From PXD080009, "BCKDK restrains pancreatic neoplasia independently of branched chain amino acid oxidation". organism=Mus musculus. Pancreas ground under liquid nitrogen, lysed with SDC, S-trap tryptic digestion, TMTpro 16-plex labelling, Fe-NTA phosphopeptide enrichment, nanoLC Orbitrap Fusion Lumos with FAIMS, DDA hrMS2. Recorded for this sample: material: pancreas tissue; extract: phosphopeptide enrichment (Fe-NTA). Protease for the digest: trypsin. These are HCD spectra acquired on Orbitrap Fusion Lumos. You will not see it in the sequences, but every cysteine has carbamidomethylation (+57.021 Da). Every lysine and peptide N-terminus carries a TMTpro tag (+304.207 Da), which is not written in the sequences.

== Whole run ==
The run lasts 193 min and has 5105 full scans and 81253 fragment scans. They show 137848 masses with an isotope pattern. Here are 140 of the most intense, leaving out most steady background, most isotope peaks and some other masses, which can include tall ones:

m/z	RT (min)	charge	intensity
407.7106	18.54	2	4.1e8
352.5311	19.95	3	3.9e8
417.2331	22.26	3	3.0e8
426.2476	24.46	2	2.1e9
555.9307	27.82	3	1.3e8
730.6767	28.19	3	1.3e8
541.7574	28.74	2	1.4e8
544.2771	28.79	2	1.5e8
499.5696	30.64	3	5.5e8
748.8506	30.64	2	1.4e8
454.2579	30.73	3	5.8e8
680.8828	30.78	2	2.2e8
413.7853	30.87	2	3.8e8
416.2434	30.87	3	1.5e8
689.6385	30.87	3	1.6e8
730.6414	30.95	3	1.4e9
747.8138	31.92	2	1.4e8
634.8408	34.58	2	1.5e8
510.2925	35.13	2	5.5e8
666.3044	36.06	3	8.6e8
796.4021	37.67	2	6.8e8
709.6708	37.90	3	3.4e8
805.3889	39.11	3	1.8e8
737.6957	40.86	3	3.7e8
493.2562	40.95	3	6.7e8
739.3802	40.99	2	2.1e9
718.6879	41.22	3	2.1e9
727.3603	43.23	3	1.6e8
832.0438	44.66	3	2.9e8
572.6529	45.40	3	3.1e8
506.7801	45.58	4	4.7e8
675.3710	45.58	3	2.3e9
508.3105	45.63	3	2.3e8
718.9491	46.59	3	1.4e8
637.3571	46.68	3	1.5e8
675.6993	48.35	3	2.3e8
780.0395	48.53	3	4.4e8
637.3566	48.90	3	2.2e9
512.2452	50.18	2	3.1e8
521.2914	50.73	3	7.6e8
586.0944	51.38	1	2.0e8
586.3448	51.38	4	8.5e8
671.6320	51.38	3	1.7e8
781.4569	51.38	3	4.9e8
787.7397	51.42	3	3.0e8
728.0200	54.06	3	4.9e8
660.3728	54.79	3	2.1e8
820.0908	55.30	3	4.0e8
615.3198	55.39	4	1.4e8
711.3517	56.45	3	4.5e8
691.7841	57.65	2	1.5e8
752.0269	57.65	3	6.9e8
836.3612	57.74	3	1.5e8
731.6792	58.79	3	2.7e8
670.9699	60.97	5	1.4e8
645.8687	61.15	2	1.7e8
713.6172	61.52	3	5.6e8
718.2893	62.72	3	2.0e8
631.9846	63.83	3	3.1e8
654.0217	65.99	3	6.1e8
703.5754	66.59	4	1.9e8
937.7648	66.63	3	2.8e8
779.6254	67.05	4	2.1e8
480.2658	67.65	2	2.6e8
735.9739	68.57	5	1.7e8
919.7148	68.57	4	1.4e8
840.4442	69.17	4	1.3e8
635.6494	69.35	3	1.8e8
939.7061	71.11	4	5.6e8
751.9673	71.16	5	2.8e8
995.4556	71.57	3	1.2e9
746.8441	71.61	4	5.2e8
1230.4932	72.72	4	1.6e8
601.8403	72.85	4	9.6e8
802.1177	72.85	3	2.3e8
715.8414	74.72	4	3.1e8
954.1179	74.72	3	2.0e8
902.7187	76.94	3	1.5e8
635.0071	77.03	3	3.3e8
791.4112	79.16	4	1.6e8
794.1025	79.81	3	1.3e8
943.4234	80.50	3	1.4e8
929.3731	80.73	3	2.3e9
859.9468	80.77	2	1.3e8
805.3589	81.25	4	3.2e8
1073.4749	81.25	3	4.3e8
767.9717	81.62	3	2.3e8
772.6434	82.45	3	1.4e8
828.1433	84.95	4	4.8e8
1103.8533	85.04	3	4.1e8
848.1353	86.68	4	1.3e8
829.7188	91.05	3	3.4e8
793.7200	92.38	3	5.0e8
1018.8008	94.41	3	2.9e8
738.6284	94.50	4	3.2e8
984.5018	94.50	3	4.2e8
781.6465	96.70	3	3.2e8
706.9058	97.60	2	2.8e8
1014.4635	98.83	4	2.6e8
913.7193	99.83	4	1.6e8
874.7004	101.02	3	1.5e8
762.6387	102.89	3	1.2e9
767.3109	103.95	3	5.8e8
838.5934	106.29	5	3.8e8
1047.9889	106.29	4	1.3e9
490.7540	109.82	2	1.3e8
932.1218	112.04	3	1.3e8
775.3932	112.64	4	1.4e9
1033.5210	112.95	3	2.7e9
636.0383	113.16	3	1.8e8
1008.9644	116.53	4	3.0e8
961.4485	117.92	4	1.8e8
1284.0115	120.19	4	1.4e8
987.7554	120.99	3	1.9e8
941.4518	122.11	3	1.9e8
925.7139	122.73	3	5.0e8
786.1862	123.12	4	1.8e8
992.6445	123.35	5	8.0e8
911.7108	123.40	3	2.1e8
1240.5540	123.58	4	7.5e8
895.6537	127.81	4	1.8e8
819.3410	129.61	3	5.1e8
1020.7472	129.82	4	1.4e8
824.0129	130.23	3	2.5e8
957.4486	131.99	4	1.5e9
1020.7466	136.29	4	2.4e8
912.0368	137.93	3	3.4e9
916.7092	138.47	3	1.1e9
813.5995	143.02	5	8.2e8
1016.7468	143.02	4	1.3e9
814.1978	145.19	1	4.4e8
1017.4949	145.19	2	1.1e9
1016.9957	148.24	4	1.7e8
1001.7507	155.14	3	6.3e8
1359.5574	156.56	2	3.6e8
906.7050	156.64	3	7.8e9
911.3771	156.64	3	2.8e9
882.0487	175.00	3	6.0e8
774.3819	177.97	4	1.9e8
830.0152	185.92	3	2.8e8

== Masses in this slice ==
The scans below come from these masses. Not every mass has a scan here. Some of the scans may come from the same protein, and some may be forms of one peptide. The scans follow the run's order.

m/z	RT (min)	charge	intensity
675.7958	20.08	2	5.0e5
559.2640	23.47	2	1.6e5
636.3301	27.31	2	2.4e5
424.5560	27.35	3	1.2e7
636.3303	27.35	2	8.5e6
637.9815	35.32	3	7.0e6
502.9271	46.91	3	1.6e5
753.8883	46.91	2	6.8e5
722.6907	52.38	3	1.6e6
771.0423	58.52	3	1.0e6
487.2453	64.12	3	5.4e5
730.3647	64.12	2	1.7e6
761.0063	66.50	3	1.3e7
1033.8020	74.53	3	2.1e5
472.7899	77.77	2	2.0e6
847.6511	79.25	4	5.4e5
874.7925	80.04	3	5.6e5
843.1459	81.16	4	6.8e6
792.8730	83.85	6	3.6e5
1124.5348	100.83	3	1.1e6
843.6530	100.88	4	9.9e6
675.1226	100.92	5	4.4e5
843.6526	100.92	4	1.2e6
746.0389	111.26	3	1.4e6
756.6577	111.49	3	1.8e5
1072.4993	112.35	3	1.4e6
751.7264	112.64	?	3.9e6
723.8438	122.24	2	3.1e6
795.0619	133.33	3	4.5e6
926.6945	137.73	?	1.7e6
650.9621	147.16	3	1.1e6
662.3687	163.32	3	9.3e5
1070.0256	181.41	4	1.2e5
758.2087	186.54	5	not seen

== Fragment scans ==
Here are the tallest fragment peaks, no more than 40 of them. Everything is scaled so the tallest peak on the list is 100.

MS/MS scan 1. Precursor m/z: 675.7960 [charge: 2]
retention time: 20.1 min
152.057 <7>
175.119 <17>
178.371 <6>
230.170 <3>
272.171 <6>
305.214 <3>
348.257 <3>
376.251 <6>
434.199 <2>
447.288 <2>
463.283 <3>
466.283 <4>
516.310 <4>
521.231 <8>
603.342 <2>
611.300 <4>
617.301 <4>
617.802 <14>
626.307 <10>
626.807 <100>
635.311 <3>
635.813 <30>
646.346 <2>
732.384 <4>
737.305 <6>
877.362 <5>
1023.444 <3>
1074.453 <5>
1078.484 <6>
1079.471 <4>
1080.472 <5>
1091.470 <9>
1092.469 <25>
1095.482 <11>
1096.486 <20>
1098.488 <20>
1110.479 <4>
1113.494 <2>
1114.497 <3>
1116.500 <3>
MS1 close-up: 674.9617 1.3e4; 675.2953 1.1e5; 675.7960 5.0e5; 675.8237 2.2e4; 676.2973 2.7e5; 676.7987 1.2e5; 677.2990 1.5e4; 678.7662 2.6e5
Leading candidate: AAS[Phospho]SESSGDR
Conf.: firm
Source protein: Splicing factor 3B subunit 2 (Sf3b2, Q3UJB0)
Annotation: 626.81 -> parent-H3PO4++, 175.12 -> y1, 521.23 -> y5, 737.31 -> y7, 376.25 -> b1, 877.36 -> y9-H3PO4, 732.38 -> b5-H3PO4, 516.31 -> b3-H3PO4, 348.26 -> a1, 305.21 -> whole tag, 447.29 -> b2, 603.34 -> b4-H3PO4, 434.20 -> y4

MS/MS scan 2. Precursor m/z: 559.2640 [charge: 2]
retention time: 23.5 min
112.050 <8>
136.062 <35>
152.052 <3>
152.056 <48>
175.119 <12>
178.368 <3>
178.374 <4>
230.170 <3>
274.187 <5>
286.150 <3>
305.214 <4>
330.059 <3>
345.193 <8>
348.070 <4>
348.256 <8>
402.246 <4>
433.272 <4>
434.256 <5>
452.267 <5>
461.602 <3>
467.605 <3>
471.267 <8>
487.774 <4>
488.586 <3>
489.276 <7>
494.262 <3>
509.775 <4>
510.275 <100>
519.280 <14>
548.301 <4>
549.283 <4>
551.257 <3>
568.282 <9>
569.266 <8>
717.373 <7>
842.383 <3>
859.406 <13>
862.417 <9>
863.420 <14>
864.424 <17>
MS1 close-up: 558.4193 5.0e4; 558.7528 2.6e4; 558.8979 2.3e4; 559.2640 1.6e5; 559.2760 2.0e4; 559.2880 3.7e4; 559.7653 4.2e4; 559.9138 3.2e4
Leading candidate: EDS[Phospho]VGAR
Conf.: good
Source protein: E3 ubiquitin-protein ligase ZNRF2 (Znrf2, Q71FD5)
Annotation: 510.28 -> parent-H3PO4++, 175.12 -> y1, 471.27 -> y5-H3PO4, 717.37 -> b4-H3PO4, 434.26 -> b1, 402.25 -> y4, 305.21 -> whole tag, 549.28 -> b2, 286.15 -> y3-NH3

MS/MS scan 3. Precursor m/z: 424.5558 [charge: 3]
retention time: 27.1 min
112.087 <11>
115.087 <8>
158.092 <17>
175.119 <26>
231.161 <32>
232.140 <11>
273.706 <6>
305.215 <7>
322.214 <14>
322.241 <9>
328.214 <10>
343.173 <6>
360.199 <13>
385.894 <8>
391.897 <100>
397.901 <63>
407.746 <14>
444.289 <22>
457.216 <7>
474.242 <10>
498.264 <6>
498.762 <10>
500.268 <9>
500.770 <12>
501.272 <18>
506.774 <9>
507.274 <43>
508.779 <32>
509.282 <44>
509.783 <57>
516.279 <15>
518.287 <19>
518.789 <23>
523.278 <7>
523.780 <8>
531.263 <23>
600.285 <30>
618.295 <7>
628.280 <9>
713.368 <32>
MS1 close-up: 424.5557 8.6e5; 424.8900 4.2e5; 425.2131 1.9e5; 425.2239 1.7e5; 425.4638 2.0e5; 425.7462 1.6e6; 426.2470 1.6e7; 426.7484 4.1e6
Leading candidate: RLS[Phospho]GNQGR
Conf.: firm
Source protein: OTU domain-containing protein 3 (Otud3, B1AZ99)
Annotation: 391.90 -> parent-H3PO4+++, 231.16 -> b1++, 713.37 -> y7-H3PO4, 600.29 -> y6-H3PO4, 175.12 -> y1, 531.26 -> y5, 158.09 -> y1-NH3, 322.21 -> b3-H3PO4++, 407.75 -> b5-H3PO4++, 360.20 -> y3, 112.09 -> imm. R-NH3, 232.14 -> y2, 474.24 -> y4, 457.22 -> y4-NH3, 305.22 -> whole tag, 343.17 -> y3-NH3

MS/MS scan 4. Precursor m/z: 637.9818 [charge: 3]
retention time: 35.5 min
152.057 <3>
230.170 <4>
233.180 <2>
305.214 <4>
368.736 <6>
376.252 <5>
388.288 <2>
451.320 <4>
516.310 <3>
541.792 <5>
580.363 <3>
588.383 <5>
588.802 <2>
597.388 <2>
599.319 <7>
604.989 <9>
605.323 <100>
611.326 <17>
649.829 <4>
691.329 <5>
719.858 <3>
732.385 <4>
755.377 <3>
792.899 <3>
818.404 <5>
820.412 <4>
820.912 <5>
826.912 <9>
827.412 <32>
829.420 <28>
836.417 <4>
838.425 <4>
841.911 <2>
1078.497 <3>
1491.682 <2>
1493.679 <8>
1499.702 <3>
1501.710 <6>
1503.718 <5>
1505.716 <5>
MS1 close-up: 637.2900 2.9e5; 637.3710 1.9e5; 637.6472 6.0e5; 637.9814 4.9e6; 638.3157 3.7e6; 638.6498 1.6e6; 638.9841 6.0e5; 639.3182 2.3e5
Leading candidate: AAS[Phospho]SESSGDREK
Conf.: good
Source protein: Splicing factor 3B subunit 2 (Sf3b2, Q3UJB0)
Annotation: 605.32 -> parent-H3PO4+++, 368.74 -> y3++, 541.79 -> y7++, 376.25 -> b1, 451.32 -> y1, 732.39 -> b5-H3PO4, 649.83 -> y9++, 305.21 -> whole tag, 719.86 -> y11-H3PO4++, 516.31 -> b3-H3PO4, 1078.50 -> b9-H3PO4, 580.36 -> y2

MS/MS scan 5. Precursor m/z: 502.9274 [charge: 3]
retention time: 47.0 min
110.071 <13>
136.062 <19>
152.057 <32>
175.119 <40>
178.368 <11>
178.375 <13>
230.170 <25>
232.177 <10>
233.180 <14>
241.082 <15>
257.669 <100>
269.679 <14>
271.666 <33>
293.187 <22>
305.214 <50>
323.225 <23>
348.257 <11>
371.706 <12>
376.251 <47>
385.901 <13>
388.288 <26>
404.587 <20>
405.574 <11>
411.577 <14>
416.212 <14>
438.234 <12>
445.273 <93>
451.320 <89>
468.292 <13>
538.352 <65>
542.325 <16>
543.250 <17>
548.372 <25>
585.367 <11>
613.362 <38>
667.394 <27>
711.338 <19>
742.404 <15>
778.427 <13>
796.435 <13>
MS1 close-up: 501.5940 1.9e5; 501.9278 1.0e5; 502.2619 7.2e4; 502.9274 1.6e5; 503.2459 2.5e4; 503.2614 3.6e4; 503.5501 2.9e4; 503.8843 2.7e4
Leading candidate: AS[Phospho]PAEESK
Conf.: firm
Source protein: OTU domain-containing protein 3 (Otud3, B1AZ99)
Annotation: 445.27 -> b2-H3PO4, 451.32 -> y1, 538.35 -> y2, 305.21 -> whole tag, 376.25 -> b1, 613.36 -> b4-H3PO4, 667.39 -> y3, 711.34 -> b4, 543.25 -> b2, 542.33 -> b3-H3PO4, 742.40 -> b5-H3PO4, 269.68 -> y2++, 796.44 -> y4, 778.43 -> y4-H2O, 348.26 -> a1

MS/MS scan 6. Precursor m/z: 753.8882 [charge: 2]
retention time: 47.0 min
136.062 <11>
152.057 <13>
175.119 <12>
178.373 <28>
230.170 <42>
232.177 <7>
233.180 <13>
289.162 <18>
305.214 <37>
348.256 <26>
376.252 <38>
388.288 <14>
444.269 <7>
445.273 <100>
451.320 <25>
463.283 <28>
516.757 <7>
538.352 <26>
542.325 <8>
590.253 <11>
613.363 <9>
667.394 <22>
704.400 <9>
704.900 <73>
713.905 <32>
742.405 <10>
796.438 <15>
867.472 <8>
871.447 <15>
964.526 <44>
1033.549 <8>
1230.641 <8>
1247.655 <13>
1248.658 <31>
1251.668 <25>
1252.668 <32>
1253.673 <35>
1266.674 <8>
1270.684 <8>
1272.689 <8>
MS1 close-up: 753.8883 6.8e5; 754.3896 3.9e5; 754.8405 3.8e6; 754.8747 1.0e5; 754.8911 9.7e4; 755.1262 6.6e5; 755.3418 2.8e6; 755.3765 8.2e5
The same neutral mass as scan 5, in a different charge state and at about the same time. The peaks in common include scan 5's b1, y1, y2, y3 and y4.
Leading candidate: AS[Phospho]PAEESK
Conf.: firm
Source protein: OTU domain-containing protein 3 (Otud3, B1AZ99)
Annotation: 445.27 -> b2-H3PO4, 704.90 -> parent-H3PO4++, 964.53 -> y6, 376.25 -> b1, 305.21 -> whole tag, 538.35 -> y2, 348.26 -> a1, 451.32 -> y1, 667.39 -> y3, 796.44 -> y4, 871.45 -> b6-H3PO4, 742.41 -> b5-H3PO4, 613.36 -> b4-H3PO4, 1033.55 -> y7-H3PO4, 542.33 -> b3-H3PO4, 867.47 -> y5

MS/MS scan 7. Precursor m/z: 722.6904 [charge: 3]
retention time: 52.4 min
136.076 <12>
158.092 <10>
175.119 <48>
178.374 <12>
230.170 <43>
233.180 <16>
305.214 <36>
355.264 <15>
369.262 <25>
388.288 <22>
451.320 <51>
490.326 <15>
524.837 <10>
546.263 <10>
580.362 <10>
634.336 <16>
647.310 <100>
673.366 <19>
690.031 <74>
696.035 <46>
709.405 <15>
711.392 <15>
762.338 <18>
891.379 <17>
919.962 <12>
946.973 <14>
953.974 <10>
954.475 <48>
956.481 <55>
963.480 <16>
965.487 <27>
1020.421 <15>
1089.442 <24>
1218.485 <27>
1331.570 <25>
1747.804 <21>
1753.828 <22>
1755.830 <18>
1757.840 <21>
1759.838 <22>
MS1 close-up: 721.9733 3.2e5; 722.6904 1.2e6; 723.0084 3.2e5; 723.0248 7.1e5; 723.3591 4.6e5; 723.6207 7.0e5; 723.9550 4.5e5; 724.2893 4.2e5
Leading candidate: KIES[Phospho]EEDTNQER
Conf.: firm
Source protein: Golgi phosphoprotein 3-like (Golph3l, Q8R088)
Annotation: 647.31 -> y5, 690.03 -> parent-H3PO4+++, 175.12 -> y1, 305.21 -> whole tag, 1218.49 -> y10-H3PO4, 1331.57 -> y11-H3PO4, 369.26 -> b1++, 1089.44 -> y9-H3PO4, 762.34 -> y6, 891.38 -> y7, 490.33 -> b3++, 1020.42 -> y8, 711.39 -> b7-H3PO4++, 158.09 -> y1-NH3, 524.84 -> b4-H3PO4++, 546.26 -> y4

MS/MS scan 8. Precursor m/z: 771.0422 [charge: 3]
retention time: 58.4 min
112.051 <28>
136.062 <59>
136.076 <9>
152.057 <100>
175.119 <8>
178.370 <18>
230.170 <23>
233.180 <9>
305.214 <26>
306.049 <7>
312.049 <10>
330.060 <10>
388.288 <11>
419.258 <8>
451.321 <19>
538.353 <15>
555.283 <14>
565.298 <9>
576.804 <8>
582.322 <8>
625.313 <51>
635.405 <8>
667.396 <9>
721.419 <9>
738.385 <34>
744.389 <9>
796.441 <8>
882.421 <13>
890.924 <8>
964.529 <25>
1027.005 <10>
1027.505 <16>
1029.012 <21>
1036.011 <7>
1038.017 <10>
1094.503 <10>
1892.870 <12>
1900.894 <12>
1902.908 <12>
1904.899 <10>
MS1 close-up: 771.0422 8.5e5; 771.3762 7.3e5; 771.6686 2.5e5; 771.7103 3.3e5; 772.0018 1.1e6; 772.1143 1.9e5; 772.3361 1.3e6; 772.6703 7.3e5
Against scan 6, this peptide measures about 804.34 Da heavier. Shared peaks include scan 6's y1, y2, y3, y4 and y6.
Leading candidate: METSEARAS[Phospho]PAEESK
Conf.: firm
Source protein: OTU domain-containing protein 3 (Otud3, B1AZ99)
Annotation: 625.31 -> b9-H3PO4++, 738.39 -> parent-H3PO4+++, 305.21 -> whole tag, 964.53 -> y6, 451.32 -> y1, 538.35 -> y2, 555.28 -> b7++, 882.42 -> b5, 565.30 -> b2, 667.40 -> y3, 796.44 -> y4

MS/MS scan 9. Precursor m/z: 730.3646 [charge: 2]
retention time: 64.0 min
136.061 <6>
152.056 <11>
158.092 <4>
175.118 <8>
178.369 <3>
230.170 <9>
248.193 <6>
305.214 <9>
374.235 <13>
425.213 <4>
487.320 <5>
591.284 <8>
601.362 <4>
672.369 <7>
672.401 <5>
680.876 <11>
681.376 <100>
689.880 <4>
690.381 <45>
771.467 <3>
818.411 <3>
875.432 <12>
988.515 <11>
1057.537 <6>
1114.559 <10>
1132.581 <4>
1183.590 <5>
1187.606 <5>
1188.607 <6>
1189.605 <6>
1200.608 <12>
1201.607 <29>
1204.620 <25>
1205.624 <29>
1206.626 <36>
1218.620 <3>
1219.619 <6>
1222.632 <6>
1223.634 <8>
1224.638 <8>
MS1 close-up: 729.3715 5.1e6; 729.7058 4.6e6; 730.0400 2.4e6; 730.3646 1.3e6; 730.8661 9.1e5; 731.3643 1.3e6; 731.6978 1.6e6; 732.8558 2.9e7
Leading candidate: S[Phospho]LGGAVGSASGGR
Conf.: firm
Source protein: E3 ubiquitin-protein ligase ZNRF2 (Znrf2, Q71FD5)
Annotation: 681.38 -> parent-H3PO4++, 875.43 -> y11, 988.52 -> y12, 305.21 -> whole tag, 175.12 -> y1, 591.28 -> y7, 672.40 -> b5-H3PO4, 487.32 -> b2-H3PO4, 158.09 -> y1-NH3, 601.36 -> b4-H3PO4, 771.47 -> b6-H3PO4, 818.41 -> y10

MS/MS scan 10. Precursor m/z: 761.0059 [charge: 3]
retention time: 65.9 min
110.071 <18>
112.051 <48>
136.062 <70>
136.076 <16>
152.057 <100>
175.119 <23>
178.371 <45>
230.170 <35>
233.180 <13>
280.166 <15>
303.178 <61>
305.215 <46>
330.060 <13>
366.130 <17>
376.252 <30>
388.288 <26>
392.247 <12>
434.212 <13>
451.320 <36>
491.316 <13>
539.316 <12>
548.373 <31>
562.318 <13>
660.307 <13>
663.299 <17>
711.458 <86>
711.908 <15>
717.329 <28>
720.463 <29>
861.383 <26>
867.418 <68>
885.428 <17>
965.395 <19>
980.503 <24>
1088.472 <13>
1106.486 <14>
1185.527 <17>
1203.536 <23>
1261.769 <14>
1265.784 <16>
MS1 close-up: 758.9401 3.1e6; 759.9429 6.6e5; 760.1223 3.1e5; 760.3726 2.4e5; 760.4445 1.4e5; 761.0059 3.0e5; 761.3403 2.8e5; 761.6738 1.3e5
Leading candidate: AYS[Phospho]GSDLPSGTGSGGGGADGAR
Conf.: tentative
Other contenders: AYSGS[Phospho]DLPSGTGSGGGGADGAR, tentative
Too few site-determining ions to place the modification firmly.
Source protein: E3 ubiquitin-protein ligase ZNRF2 (Znrf2, Q71FD5)
Annotation under the best match: 867.42 -> b6-H3PO4, 303.18 -> y3, 305.22 -> whole tag, 376.25 -> b1, 717.33 -> y9, 861.38 -> y11, 980.50 -> b7-H3PO4, 175.12 -> y1, 1203.54 -> y15, 965.40 -> b6, 1185.53 -> y15-H2O, 136.08 -> imm. Y, 1106.49 -> y14, 660.31 -> y8, 1088.47 -> y14-H2O, 539.32 -> b2

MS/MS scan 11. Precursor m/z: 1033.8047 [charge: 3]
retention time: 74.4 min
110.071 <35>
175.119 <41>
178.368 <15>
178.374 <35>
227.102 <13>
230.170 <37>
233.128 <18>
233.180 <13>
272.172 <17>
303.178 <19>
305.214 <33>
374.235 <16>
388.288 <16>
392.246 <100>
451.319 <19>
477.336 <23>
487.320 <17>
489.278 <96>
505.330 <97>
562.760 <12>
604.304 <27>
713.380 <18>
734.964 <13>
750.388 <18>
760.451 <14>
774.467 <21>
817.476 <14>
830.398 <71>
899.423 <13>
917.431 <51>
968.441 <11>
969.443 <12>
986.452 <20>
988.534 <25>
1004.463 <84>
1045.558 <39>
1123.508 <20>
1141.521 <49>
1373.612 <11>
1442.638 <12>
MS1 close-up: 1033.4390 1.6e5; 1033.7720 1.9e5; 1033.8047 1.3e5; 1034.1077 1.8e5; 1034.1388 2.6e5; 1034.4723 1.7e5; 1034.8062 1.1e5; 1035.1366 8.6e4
Leading candidate: SIPSAGGGGGPYGS[Phospho]QDSVHSSPEDSVGAR
Conf.: fair
Other contenders: SIPSAGGGGGPYGSQDS[Phospho]VHSSPEDSVGAR, speculative; SIPSAGGGGGPY[Phospho]GSQDSVHSSPEDSVGAR, speculative
Too few site-determining ions to place the modification firmly.
Source protein: E3 ubiquitin-protein ligase ZNRF2 (Znrf2, Q71FD5)
Annotation under the best match: 392.25 -> b1, 505.33 -> b2, 489.28 -> y5, 1004.46 -> y10, 830.40 -> y8, 917.43 -> y9, 1141.52 -> y11, 175.12 -> y1, 1045.56 -> b10, 110.07 -> imm. H, 305.21 -> whole tag, 604.30 -> y6, 988.53 -> b9, 477.34 -> a2, 1123.51 -> y11-H2O, 986.45 -> y10-H2O, 303.18 -> y3, 487.32 -> b2-H2O, 760.45 -> b5, 817.48 -> b6, 899.42 -> y9-H2O, 227.10 -> int(PE), 1442.64 -> y14

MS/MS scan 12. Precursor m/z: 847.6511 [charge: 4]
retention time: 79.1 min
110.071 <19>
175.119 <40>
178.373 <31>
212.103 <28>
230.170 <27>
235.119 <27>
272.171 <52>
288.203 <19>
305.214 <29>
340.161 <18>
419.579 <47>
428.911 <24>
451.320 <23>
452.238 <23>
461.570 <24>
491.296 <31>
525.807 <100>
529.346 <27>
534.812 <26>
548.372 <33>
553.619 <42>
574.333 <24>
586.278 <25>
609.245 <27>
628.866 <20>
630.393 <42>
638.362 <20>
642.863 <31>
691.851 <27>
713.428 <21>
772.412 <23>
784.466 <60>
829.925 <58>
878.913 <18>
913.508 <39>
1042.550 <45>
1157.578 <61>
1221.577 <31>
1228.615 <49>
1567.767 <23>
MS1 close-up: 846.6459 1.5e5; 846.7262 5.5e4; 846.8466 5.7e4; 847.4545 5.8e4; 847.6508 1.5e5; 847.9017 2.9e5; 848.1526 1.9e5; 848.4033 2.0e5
Leading candidate: EKDS[Phospho]PHMQDPNQADEEAM[Oxidation]TQIIR
Conf.: firm
Source protein: Nuclear transcription factor Y subunit alpha (Nfya, P23708)
Annotation: 525.81 -> b4-H3PO4++, 1157.58 -> y10-CH4SO, 784.47 -> y7-CH4SO, 829.93 -> b9-H3PO4++, 1228.62 -> b5-NH3, 1042.55 -> y9-CH4SO, 630.39 -> y5, 175.12 -> y1, 913.51 -> y8-CH4SO, 491.30 -> b3++, 642.86 -> b6-H3PO4++, 1221.58 -> y10, 305.21 -> whole tag, 212.10 -> int(PN), 529.35 -> y4, 235.12 -> int(PH), 609.25 -> int(PHMQD), 691.85 -> b6++, 586.28 -> b9+++, 461.57 -> b6+++, 574.33 -> b5-H3PO4++, 1567.77 -> y14-CH4SO, 772.41 -> b8-H3PO4++, 713.43 -> y6-CH4SO, 288.20 -> y2, 110.07 -> imm. H, 340.16 -> int(PNQ), 878.91 -> b9++

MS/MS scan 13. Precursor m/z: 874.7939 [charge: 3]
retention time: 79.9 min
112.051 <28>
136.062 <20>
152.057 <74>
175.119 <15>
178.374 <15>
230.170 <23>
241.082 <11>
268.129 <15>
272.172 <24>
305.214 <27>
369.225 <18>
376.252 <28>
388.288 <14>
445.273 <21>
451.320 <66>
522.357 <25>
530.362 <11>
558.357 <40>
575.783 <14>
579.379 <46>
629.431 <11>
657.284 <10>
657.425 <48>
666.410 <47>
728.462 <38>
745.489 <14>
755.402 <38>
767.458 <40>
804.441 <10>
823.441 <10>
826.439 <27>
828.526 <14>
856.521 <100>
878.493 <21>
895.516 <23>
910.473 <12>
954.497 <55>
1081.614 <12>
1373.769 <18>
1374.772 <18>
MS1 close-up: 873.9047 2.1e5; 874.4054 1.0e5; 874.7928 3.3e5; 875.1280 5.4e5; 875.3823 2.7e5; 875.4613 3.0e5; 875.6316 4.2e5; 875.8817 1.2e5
Leading candidate: AS[Phospho]LVAQPSTSSQSVQTSGAK
Conf.: firm
Source protein: SAYSvFN domain-containing protein 1 (Saysd1, Q8K190)
Annotation: 856.52 -> b6-H3PO4, 451.32 -> y1, 954.50 -> b6, 657.43 -> b4-H3PO4, 666.41 -> y4, 579.38 -> y3, 558.36 -> b3-H3PO4, 767.46 -> y5, 755.40 -> b4, 728.46 -> b5-H3PO4, 376.25 -> b1, 305.21 -> whole tag, 826.44 -> b5, 522.36 -> y2, 895.52 -> y6, 445.27 -> b2-H3PO4, 878.49 -> y6-NH3, 1081.61 -> y8

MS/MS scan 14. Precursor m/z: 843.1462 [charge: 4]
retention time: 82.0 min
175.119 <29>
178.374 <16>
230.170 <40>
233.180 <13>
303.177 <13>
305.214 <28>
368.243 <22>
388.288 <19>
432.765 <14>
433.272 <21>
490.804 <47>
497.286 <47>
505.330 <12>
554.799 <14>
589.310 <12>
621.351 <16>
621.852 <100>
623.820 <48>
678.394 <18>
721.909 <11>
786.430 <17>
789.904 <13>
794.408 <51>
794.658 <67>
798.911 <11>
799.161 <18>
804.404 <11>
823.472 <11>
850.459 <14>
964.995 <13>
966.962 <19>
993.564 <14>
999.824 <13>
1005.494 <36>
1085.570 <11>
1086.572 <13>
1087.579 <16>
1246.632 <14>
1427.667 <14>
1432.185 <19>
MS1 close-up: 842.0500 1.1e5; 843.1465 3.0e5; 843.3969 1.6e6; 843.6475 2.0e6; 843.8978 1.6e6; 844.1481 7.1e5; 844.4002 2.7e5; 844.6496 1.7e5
Leading candidate: unknown

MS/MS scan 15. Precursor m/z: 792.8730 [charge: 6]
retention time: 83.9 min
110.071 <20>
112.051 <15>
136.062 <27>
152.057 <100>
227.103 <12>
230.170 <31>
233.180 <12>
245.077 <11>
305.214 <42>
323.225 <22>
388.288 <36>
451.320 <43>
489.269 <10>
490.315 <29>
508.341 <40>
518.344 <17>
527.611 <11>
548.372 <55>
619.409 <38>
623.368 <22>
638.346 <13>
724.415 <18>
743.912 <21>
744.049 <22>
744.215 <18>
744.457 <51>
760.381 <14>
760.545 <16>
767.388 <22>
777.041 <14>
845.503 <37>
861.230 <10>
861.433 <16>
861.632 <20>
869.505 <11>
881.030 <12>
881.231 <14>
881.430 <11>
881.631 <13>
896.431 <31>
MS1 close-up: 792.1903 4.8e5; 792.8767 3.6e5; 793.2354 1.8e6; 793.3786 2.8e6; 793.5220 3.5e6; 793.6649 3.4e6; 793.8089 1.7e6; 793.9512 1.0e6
Leading candidate: GFEEEHKDS[Phospho]DDDS[Phospho]S[Phospho]DDEQEKKPEAPK
Conf.: fair
Source protein: Splicing factor 3B subunit 2 (Sf3b2, Q3UJB0), if the peptide is right
Annotation: 548.37 -> y2, 451.32 -> y1, 305.21 -> whole tag, 619.41 -> y3, 845.50 -> y5, 896.43 -> b5, 767.39 -> b4, 110.07 -> imm. H, 638.35 -> b3, 527.61 -> b8+++, 489.27 -> b7+++

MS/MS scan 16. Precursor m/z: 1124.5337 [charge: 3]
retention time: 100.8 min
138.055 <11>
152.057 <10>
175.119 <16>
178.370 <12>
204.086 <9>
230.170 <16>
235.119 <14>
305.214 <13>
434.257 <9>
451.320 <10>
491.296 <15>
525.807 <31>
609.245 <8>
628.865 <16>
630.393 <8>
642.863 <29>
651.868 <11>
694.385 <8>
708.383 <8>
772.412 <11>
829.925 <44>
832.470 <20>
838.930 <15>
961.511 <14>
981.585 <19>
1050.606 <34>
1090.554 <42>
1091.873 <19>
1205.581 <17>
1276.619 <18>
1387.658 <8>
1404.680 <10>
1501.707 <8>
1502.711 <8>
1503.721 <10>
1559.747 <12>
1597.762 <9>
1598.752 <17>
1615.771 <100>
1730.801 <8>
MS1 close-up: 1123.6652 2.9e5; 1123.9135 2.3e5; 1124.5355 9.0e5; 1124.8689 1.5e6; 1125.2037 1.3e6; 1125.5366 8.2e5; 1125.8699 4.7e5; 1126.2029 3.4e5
Relative to scan 12, the neutral mass is about 16.00 Da lighter. Shared peaks include scan 12's b3++, y1 and y5. Moved by the same mass: scan 12's y10 to 1205.58.
Leading candidate: EKDS[Phospho]PHMQDPNQADEEAMTQIIR
Conf.: firm
Source protein: Nuclear transcription factor Y subunit alpha (Nfya, P23708)
Annotation: 1615.77 -> y14, 829.93 -> b9-H3PO4++, 1090.55 -> y9, 1050.61 -> b4-H3PO4, 525.81 -> b4-H3PO4++, 642.86 -> b6-H3PO4++, 832.47 -> y7, 981.59 -> b3, 1091.87 -> parent-H3PO4+++, 1276.62 -> y11, 1598.75 -> y14-NH3, 1205.58 -> y10, 175.12 -> y1, 491.30 -> b3++, 235.12 -> int(PH), 961.51 -> y8, 305.21 -> whole tag, 772.41 -> b8-H3PO4++, 1404.68 -> y12, 1503.72 -> y13-NH3 M+2, 434.26 -> b1, 1597.76 -> y14-H2O, 1730.80 -> y15, 630.39 -> y5, 609.25 -> int(PHMQD), 1502.71 -> y13-NH3 M+1, 1501.71 -> y13-NH3, 1387.66 -> y12-NH3, 708.38 -> b7-H3PO4++

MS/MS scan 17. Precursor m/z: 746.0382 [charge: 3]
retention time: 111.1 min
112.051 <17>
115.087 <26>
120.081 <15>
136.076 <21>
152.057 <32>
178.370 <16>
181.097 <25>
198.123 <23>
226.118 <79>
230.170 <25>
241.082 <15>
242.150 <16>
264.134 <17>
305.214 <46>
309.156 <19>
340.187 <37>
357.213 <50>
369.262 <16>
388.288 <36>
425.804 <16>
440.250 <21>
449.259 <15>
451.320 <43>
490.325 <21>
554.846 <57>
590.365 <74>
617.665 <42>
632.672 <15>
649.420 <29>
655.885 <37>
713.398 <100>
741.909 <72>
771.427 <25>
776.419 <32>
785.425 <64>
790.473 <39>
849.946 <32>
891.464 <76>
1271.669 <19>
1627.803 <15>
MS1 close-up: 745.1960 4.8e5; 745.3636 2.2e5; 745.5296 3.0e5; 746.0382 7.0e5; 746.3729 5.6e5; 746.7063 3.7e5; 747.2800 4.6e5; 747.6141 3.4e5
Leading candidate: KIEEAMDGSET[Phospho]PQL
Conf.: firm
Source protein: Splicing factor 3B subunit 2 (Sf3b2, Q3UJB0)
Annotation: 713.40 -> b7++, 226.12 -> int(PQ), 891.46 -> b11-H3PO4++, 590.37 -> b5++, 741.91 -> b8++, 785.43 -> b9++, 554.85 -> b4++, 357.21 -> y3, 305.21 -> whole tag, 340.19 -> y3-NH3, 655.89 -> b6++, 849.95 -> b10++, 776.42 -> b9-H2O++, 198.12 -> int(PQ-CO), 440.25 -> y4-H3PO4, 490.33 -> b3++, 369.26 -> b1++, 425.80 -> b2++, 242.15 -> y2-H2O

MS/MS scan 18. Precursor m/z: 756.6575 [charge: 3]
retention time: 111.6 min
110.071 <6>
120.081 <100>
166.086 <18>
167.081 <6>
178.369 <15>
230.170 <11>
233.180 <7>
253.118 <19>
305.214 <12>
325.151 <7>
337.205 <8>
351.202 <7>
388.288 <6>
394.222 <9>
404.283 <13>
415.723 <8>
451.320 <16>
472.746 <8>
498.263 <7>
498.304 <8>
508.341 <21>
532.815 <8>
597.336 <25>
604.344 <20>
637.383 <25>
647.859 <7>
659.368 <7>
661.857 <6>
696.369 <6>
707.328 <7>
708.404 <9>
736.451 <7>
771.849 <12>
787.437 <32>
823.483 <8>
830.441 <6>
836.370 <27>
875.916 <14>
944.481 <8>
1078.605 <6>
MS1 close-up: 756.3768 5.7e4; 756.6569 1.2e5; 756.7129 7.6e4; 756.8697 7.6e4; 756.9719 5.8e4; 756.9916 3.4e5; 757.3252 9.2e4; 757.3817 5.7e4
Leading candidate: NRPDPGGS[Phospho]GCEEEFVSF
Conf.: good
Source protein: OTU domain-containing protein 3 (Otud3, B1AZ99)
Annotation: 120.08 -> imm. F, 787.44 -> b4, 836.37 -> b13-H3PO4++, 253.12 -> y2, 166.09 -> y1, 305.21 -> whole tag, 771.85 -> b12-H3PO4++, 394.22 -> b4++, 707.33 -> b11-H3PO4++

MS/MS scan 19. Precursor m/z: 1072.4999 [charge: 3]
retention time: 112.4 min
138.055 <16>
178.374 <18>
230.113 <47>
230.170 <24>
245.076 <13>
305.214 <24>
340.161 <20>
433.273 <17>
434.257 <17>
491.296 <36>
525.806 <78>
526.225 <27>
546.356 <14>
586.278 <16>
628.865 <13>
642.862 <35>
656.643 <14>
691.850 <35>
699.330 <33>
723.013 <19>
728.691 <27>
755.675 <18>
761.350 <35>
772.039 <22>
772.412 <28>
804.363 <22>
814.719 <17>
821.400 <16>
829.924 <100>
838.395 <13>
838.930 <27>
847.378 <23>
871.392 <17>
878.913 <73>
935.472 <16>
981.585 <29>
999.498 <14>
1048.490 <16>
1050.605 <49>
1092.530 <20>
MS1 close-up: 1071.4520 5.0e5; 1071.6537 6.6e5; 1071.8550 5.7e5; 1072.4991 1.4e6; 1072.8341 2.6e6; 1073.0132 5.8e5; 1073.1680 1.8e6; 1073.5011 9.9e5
Relative to scan 16, this peptide measures about 156.10 Da lighter. Recurring here: scan 16's b1, b3 and b3++.
Leading candidate: EKDS[Phospho]PHMQDPNQADEEAMTQII
Conf.: good
Source protein: Nuclear transcription factor Y subunit alpha (Nfya, P23708)
Annotation: 829.92 -> b9-H3PO4++, 525.81 -> b4-H3PO4++, 878.91 -> b9++, 1050.61 -> b4-H3PO4, 230.11 -> int(TQ), 491.30 -> b3++, 642.86 -> b6-H3PO4++, 691.85 -> b6++, 981.59 -> b3, 772.41 -> b8-H3PO4++, 526.23 -> int(PNQAD), 305.21 -> whole tag, 1092.53 -> b14-H3PO4++, 340.16 -> int(PNQ), 434.26 -> b1, 935.47 -> b11-H3PO4++, 821.40 -> b8++, 1048.49 -> b12++, 999.50 -> b12-H3PO4++, 245.08 -> int(DE)

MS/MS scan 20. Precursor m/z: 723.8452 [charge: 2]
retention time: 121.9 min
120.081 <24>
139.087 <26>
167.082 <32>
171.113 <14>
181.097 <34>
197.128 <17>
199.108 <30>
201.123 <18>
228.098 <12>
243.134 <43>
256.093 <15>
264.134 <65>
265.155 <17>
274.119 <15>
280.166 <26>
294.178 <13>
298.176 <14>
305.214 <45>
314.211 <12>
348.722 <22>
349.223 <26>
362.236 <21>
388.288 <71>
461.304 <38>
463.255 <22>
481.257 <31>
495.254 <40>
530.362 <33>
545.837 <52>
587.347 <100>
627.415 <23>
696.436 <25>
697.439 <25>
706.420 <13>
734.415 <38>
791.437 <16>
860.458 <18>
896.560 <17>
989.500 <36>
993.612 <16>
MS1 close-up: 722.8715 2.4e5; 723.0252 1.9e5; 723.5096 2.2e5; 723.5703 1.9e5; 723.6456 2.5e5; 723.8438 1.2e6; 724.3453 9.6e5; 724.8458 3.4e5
Leading candidate: GPQFGS[Phospho]EVEL
Conf.: firm
Source protein: Angiotensin-converting enzyme (Ace, P09470)
Annotation: 587.35 -> b3, 305.21 -> whole tag, 243.13 -> y2-H2O, 734.42 -> b4, 989.50 -> b7-H3PO4, 120.08 -> imm. F, 362.24 -> b1, 860.46 -> b6-H3PO4, 791.44 -> b5, 706.42 -> a4

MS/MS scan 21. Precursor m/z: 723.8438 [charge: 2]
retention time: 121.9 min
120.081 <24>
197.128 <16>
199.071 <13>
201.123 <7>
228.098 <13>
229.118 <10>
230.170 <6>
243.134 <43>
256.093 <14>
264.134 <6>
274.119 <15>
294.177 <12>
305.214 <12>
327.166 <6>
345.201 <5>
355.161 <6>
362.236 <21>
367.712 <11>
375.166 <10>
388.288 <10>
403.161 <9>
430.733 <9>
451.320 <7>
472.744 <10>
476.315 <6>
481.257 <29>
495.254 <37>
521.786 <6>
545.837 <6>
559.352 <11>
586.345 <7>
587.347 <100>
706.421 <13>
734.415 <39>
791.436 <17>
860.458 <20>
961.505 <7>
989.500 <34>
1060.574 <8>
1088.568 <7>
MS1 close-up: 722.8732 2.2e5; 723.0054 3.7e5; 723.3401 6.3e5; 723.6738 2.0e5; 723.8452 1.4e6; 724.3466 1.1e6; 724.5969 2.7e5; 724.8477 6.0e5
The same precursor as scan 20 and at about the same time. Shared peaks include scan 20's b1, b3, b4 and b5.
Leading candidate: GPQFGS[Phospho]EVEL
Conf.: firm
Source protein: Angiotensin-converting enzyme (Ace, P09470)
Annotation: 587.35 -> b3, 243.13 -> y2-H2O, 734.42 -> b4, 989.50 -> b7-H3PO4, 120.08 -> imm. F, 362.24 -> b1, 860.46 -> b6-H3PO4, 791.44 -> b5, 706.42 -> a4, 305.21 -> whole tag, 559.35 -> a3, 229.12 -> int(EV), 201.12 -> int(EV-CO), 1088.57 -> b8-H3PO4

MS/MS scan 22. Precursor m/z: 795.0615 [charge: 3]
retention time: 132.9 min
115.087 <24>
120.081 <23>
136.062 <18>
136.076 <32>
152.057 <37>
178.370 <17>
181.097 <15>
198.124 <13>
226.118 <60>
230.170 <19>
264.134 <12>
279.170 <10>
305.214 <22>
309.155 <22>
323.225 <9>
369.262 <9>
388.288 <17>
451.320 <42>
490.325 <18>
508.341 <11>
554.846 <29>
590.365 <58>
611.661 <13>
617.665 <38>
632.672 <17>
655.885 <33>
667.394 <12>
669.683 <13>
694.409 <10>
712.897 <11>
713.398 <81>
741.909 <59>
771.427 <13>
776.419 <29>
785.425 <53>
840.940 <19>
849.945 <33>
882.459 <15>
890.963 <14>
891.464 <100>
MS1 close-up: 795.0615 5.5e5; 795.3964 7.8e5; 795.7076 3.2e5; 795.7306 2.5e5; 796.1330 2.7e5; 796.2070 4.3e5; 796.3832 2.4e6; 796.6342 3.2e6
Against scan 17, this peptide measures about 147.07 Da heavier. Shared peaks include that scan's b3++, b4++, b5++, b6++, b7++, b8++, b9++ and b10++.
Leading candidate: KIEEAMDGSET[Phospho]PQLF
Conf.: good
Other contenders: KIEEAMDGS[Phospho]ETPQLF, speculative
Too few site-determining ions to place the modification firmly.
Source protein: Splicing factor 3B subunit 2 (Sf3b2, Q3UJB0)
Annotation under the best match: 891.46 -> b11-H3PO4++, 713.40 -> b7++, 226.12 -> int(PQ), 741.91 -> b8++, 590.37 -> b5++, 785.43 -> b9++, 655.89 -> b6++, 849.95 -> b10++, 776.42 -> b9-H2O++, 554.85 -> b4++, 120.08 -> imm. F, 305.21 -> whole tag, 840.94 -> b10-H2O++, 490.33 -> b3++, 198.12 -> int(PQ-CO), 279.17 -> y2, 369.26 -> b1++

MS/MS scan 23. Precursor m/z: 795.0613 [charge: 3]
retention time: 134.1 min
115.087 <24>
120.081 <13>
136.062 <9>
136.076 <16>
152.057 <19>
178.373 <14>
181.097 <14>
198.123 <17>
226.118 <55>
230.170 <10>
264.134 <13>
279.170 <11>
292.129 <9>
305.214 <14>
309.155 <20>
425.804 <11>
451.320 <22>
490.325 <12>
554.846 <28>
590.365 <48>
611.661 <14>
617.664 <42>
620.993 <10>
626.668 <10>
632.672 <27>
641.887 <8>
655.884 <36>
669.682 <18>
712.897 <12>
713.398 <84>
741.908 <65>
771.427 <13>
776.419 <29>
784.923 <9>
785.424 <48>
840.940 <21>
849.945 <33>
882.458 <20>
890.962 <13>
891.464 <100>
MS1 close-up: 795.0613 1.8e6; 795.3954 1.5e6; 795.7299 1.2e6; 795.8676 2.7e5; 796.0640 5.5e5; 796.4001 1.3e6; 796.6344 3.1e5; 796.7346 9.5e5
Same precursor as scan 22. Shared peaks include scan 22's b4++, b5++, b6++, b7++, b8++, b9++, b10++ and y2.
Leading candidate: KIEEAMDGSET[Phospho]PQLF
Conf.: good
Other contenders: KIEEAMDGS[Phospho]ETPQLF, speculative
Too few site-determining ions to place the modification firmly.
Source protein: Splicing factor 3B subunit 2 (Sf3b2, Q3UJB0)
Annotation under the best match: 891.46 -> b11-H3PO4++, 713.40 -> b7++, 741.91 -> b8++, 226.12 -> int(PQ), 785.42 -> b9++, 590.37 -> b5++, 655.88 -> b6++, 849.95 -> b10++, 776.42 -> b9-H2O++, 554.85 -> b4++, 840.94 -> b10-H2O++, 198.12 -> int(PQ-CO), 305.21 -> whole tag, 120.08 -> imm. F, 490.33 -> b3++, 279.17 -> y2, 425.80 -> b2++

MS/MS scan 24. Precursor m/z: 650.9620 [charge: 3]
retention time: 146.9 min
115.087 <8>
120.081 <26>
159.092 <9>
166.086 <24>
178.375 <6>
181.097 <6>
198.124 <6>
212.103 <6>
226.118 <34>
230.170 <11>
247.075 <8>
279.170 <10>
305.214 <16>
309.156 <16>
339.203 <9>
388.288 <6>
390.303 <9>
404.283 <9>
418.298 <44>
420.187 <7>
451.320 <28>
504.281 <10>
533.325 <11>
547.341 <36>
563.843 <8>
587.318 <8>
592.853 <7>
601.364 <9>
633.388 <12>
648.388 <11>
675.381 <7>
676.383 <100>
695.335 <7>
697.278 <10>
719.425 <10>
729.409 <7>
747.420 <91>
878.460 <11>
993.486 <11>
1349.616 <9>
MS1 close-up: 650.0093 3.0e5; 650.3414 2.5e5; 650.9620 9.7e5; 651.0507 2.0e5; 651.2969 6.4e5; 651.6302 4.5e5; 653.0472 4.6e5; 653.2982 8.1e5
Leading candidate: IEEAMDGSET[Phospho]PQLF
Conf.: fair
Other contenders: IEEAMDGS[Phospho]ETPQLF, speculative
Too few site-determining ions to place the modification firmly.
Source protein: Splicing factor 3B subunit 2 (Sf3b2, Q3UJB0)
Annotation under the best match: 676.38 -> b3, 747.42 -> b4, 418.30 -> b1, 547.34 -> b2, 226.12 -> int(PQ), 120.08 -> imm. F, 166.09 -> y1, 305.21 -> whole tag, 648.39 -> a3, 993.49 -> b6, 878.46 -> b5, 279.17 -> y2, 719.43 -> a4, 504.28 -> y4, 390.30 -> a1, 339.20 -> int(PQL), 1349.62 -> b10-H3PO4, 587.32 -> y5-H3PO4, 247.08 -> int(MD), 729.41 -> b4-H2O, 198.12 -> int(PQ-CO)

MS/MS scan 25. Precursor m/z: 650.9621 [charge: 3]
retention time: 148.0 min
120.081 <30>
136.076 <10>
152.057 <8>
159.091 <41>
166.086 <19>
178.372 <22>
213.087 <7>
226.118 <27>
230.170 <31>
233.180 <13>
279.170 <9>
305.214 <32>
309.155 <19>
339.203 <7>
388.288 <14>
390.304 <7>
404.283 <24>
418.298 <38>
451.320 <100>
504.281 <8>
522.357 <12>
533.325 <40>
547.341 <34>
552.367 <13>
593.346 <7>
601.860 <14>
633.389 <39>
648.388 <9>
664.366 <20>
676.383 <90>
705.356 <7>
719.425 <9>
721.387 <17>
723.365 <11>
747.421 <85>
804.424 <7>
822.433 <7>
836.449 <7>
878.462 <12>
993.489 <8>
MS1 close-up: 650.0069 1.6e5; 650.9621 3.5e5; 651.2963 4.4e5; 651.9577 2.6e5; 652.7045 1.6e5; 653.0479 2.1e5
Leading candidate: IEEAMDGSET[Phospho]PQLF
Conf.: fair
Other contenders: IEEAMDGS[Phospho]ETPQLF, speculative
Too few site-determining ions to place the modification firmly.
Source protein: Splicing factor 3B subunit 2 (Sf3b2, Q3UJB0)
Annotation under the best match: 676.38 -> b3, 747.42 -> b4, 418.30 -> b1, 547.34 -> b2, 305.21 -> whole tag, 120.08 -> imm. F, 166.09 -> y1, 878.46 -> b5, 719.43 -> a4, 648.39 -> a3, 279.17 -> y2, 993.49 -> b6, 504.28 -> y4, 390.30 -> a1, 339.20 -> int(PQL)

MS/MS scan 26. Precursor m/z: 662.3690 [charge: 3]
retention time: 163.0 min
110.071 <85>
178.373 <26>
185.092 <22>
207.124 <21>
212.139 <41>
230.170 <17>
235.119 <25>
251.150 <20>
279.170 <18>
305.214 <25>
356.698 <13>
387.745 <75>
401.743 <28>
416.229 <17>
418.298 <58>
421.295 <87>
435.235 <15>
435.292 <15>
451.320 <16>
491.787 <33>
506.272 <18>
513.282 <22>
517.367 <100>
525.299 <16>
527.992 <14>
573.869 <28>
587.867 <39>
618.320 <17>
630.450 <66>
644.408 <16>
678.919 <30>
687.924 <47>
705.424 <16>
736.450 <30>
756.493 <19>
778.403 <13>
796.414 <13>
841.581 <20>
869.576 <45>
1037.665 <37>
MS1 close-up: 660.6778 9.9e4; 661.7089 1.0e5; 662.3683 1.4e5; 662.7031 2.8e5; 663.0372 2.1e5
Leading candidate: LVIGS[Phospho]LPAHLSPHLF
Conf.: firm
Source protein: E3 ubiquitin-protein ligase ZNRF2 (Znrf2, Q71FD5)
Annotation: 517.37 -> b2, 110.07 -> imm. H, 630.45 -> b3, 418.30 -> b1, 687.92 -> b11-H3PO4++, 869.58 -> b6-H3PO4, 587.87 -> b9-H3PO4++, 1037.67 -> b8-H3PO4, 736.45 -> b12-H3PO4++, 235.12 -> int(PH), 305.21 -> whole tag, 185.09 -> int(SP), 513.28 -> y4, 207.12 -> int(PH-CO), 251.15 -> int(HL), 756.49 -> b5-H3PO4, 506.27 -> int(PAHLS), 279.17 -> y2, 416.23 -> y3, 644.41 -> b10-H3PO4++, 435.24 -> int(HLSP)

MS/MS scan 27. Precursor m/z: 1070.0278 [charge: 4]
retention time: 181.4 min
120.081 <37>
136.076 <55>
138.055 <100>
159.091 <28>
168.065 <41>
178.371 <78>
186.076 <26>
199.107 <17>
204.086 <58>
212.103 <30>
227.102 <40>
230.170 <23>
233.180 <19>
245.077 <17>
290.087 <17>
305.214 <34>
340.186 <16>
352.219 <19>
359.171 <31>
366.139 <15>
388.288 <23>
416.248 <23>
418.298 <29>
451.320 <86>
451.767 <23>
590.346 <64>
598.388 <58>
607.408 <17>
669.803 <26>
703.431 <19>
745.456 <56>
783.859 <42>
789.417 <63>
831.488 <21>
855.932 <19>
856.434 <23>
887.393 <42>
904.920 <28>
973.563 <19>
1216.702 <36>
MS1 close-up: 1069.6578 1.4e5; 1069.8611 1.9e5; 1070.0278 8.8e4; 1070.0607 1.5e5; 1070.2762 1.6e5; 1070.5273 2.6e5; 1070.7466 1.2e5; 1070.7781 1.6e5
Leading candidate: SRGS[Phospho]DPPAADVEIEYVTEEPEIYEPNFIFFK
Conf.: fair
Other contenders: S[Phospho]RGSDPPAADVEIEYVTEEPEIYEPNFIFFK, speculative
Too few site-determining ions to place the modification firmly.
Source protein: Splicing factor 3B subunit 2 (Sf3b2, Q3UJB0)
Annotation under the best match: 451.32 -> y1, 789.42 -> b5-H3PO4, 598.39 -> y2, 745.46 -> y3, 136.08 -> imm. Y, 887.39 -> b5, 783.86 -> b12++, 120.08 -> imm. F, 1216.70 -> y7, 305.21 -> whole tag, 359.17 -> int(PNF), 904.92 -> b14++, 669.80 -> b10++, 856.43 -> b14-H3PO4++ M+1, 855.93 -> b14-H3PO4++, 340.19 -> int(PEI)

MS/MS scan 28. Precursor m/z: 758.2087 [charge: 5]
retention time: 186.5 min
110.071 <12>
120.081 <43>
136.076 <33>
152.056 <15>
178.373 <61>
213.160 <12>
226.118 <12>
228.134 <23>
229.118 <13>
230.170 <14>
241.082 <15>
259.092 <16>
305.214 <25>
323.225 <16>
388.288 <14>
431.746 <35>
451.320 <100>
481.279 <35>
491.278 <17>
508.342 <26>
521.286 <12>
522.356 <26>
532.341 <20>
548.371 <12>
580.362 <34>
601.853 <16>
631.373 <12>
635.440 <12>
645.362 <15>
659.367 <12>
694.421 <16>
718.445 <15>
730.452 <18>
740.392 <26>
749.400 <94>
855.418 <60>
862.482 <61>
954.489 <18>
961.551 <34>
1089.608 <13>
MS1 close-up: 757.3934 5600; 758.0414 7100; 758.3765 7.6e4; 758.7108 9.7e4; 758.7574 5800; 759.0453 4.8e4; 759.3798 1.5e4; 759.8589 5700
Leading candidate: VESELEKQKGMMRPNAS[Phospho]QP[Oxidation]GGAK via the M+2 peak
Conf.: speculative
Other contenders: VESELEKQKGM[Oxidation]MRPN[Deamidated]AS[Phospho]QPGGAK via the M+1 peak, speculative; VESELEKQKGMM[Oxidation]RPNAS[Phospho]QPGGAK via the M+2 peak, speculative; VESELEKQKGM[Oxidation]MRPNAS[Phospho]QPGGAK via the M+2 peak, speculative
Source protein: IQ motif and SEC7 domain-containing protein 2 (Iqsec2, Q5DU25), if the peptide is right
Annotation under the best match: 451.32 -> y1, 749.40 -> b4, 862.48 -> b5, 522.36 -> y2, 305.21 -> whole tag

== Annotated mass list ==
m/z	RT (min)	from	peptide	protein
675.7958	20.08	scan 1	AAS[Phospho]SESSGDR	Sf3b2
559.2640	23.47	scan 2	EDS[Phospho]VGAR	Znrf2
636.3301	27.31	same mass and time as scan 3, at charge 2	RLS[Phospho]GNQGR	Otud3
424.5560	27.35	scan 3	RLS[Phospho]GNQGR	Otud3
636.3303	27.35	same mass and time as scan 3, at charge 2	RLS[Phospho]GNQGR	Otud3
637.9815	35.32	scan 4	AAS[Phospho]SESSGDREK	Sf3b2
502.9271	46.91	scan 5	AS[Phospho]PAEESK	Otud3
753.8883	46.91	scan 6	AS[Phospho]PAEESK	Otud3
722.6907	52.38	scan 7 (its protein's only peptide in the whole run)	KIES[Phospho]EEDTNQER	Golph3l (rests on one peptide)
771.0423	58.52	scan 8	METSEARAS[Phospho]PAEESK	Otud3
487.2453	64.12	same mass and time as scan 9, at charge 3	S[Phospho]LGGAVGSASGGR	Znrf2
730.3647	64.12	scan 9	S[Phospho]LGGAVGSASGGR	Znrf2
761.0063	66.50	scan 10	AYS[Phospho]GSDLPSGTGSGGGGADGAR (site uncertain)	Znrf2
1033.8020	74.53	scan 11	SIPSAGGGGGPYGS[Phospho]QDSVHSSPEDSVGAR (site uncertain)	Znrf2
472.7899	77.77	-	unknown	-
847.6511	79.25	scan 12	EKDS[Phospho]PHMQDPNQADEEAM[Oxidation]TQIIR	Nfya
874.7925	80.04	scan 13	AS[Phospho]LVAQPSTSSQSVQTSGAK	Saysd1
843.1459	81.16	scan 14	unknown	-
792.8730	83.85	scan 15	GFEEEHKDS[Phospho]DDDS[Phospho]S[Phospho]DDEQEKKPEAPK (uncertain)	Sf3b2, if the peptide is right
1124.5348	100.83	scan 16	EKDS[Phospho]PHMQDPNQADEEAMTQIIR	Nfya
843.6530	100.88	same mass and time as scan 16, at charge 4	EKDS[Phospho]PHMQDPNQADEEAMTQIIR	Nfya
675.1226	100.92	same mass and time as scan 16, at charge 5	EKDS[Phospho]PHMQDPNQADEEAMTQIIR	Nfya
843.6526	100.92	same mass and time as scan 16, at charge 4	EKDS[Phospho]PHMQDPNQADEEAMTQIIR	Nfya
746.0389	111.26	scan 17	KIEEAMDGSET[Phospho]PQL	Sf3b2
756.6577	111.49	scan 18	NRPDPGGS[Phospho]GCEEEFVSF	Otud3
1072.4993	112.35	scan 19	EKDS[Phospho]PHMQDPNQADEEAMTQII	Nfya
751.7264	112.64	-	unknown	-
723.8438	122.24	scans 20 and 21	GPQFGS[Phospho]EVEL	Ace
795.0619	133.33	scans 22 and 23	KIEEAMDGSET[Phospho]PQLF (site uncertain)	Sf3b2
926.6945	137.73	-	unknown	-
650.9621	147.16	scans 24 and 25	IEEAMDGSET[Phospho]PQLF (site uncertain)	Sf3b2
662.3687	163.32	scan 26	LVIGS[Phospho]LPAHLSPHLF	Znrf2
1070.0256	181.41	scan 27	SRGS[Phospho]DPPAADVEIEYVTEEPEIYEPNFIFFK (site uncertain)	Sf3b2
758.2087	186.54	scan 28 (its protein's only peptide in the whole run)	VESELEKQKGMMRPNAS[Phospho]QP[Oxidation]GGAK via the M+2 peak (only a guess)	Iqsec2, if the peptide is right (rests on one peptide)

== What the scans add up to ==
- Scans 1, 4, 17, 22, 23, 24, 25 and 27: 6 peptides of Splicing factor 3B subunit 2 (Sf3b2, Q3UJB0). These scans cover residues 324-335, 340-370 and 753-767 of its 878 residues. Scan 15 may belong here too.
- Scans 2, 9, 10, 11 and 26: 5 peptides of E3 ubiquitin-protein ligase ZNRF2 (Znrf2, Q71FD5). These scans cover residues 16-37, 75-87, 94-122 and 137-151 of its 238 residues.
- Scans 3, 5, 6, 8 and 18: 4 peptides of OTU domain-containing protein 3 (Otud3, B1AZ99). These scans cover residues 39-55, 304-311 and 316-330 of its 396 residues.
- Scans 12, 16 and 19: 2 peptides of Nuclear transcription factor Y subunit alpha (Nfya, P23708). These scans cover residues 322-344 of its 346 residues.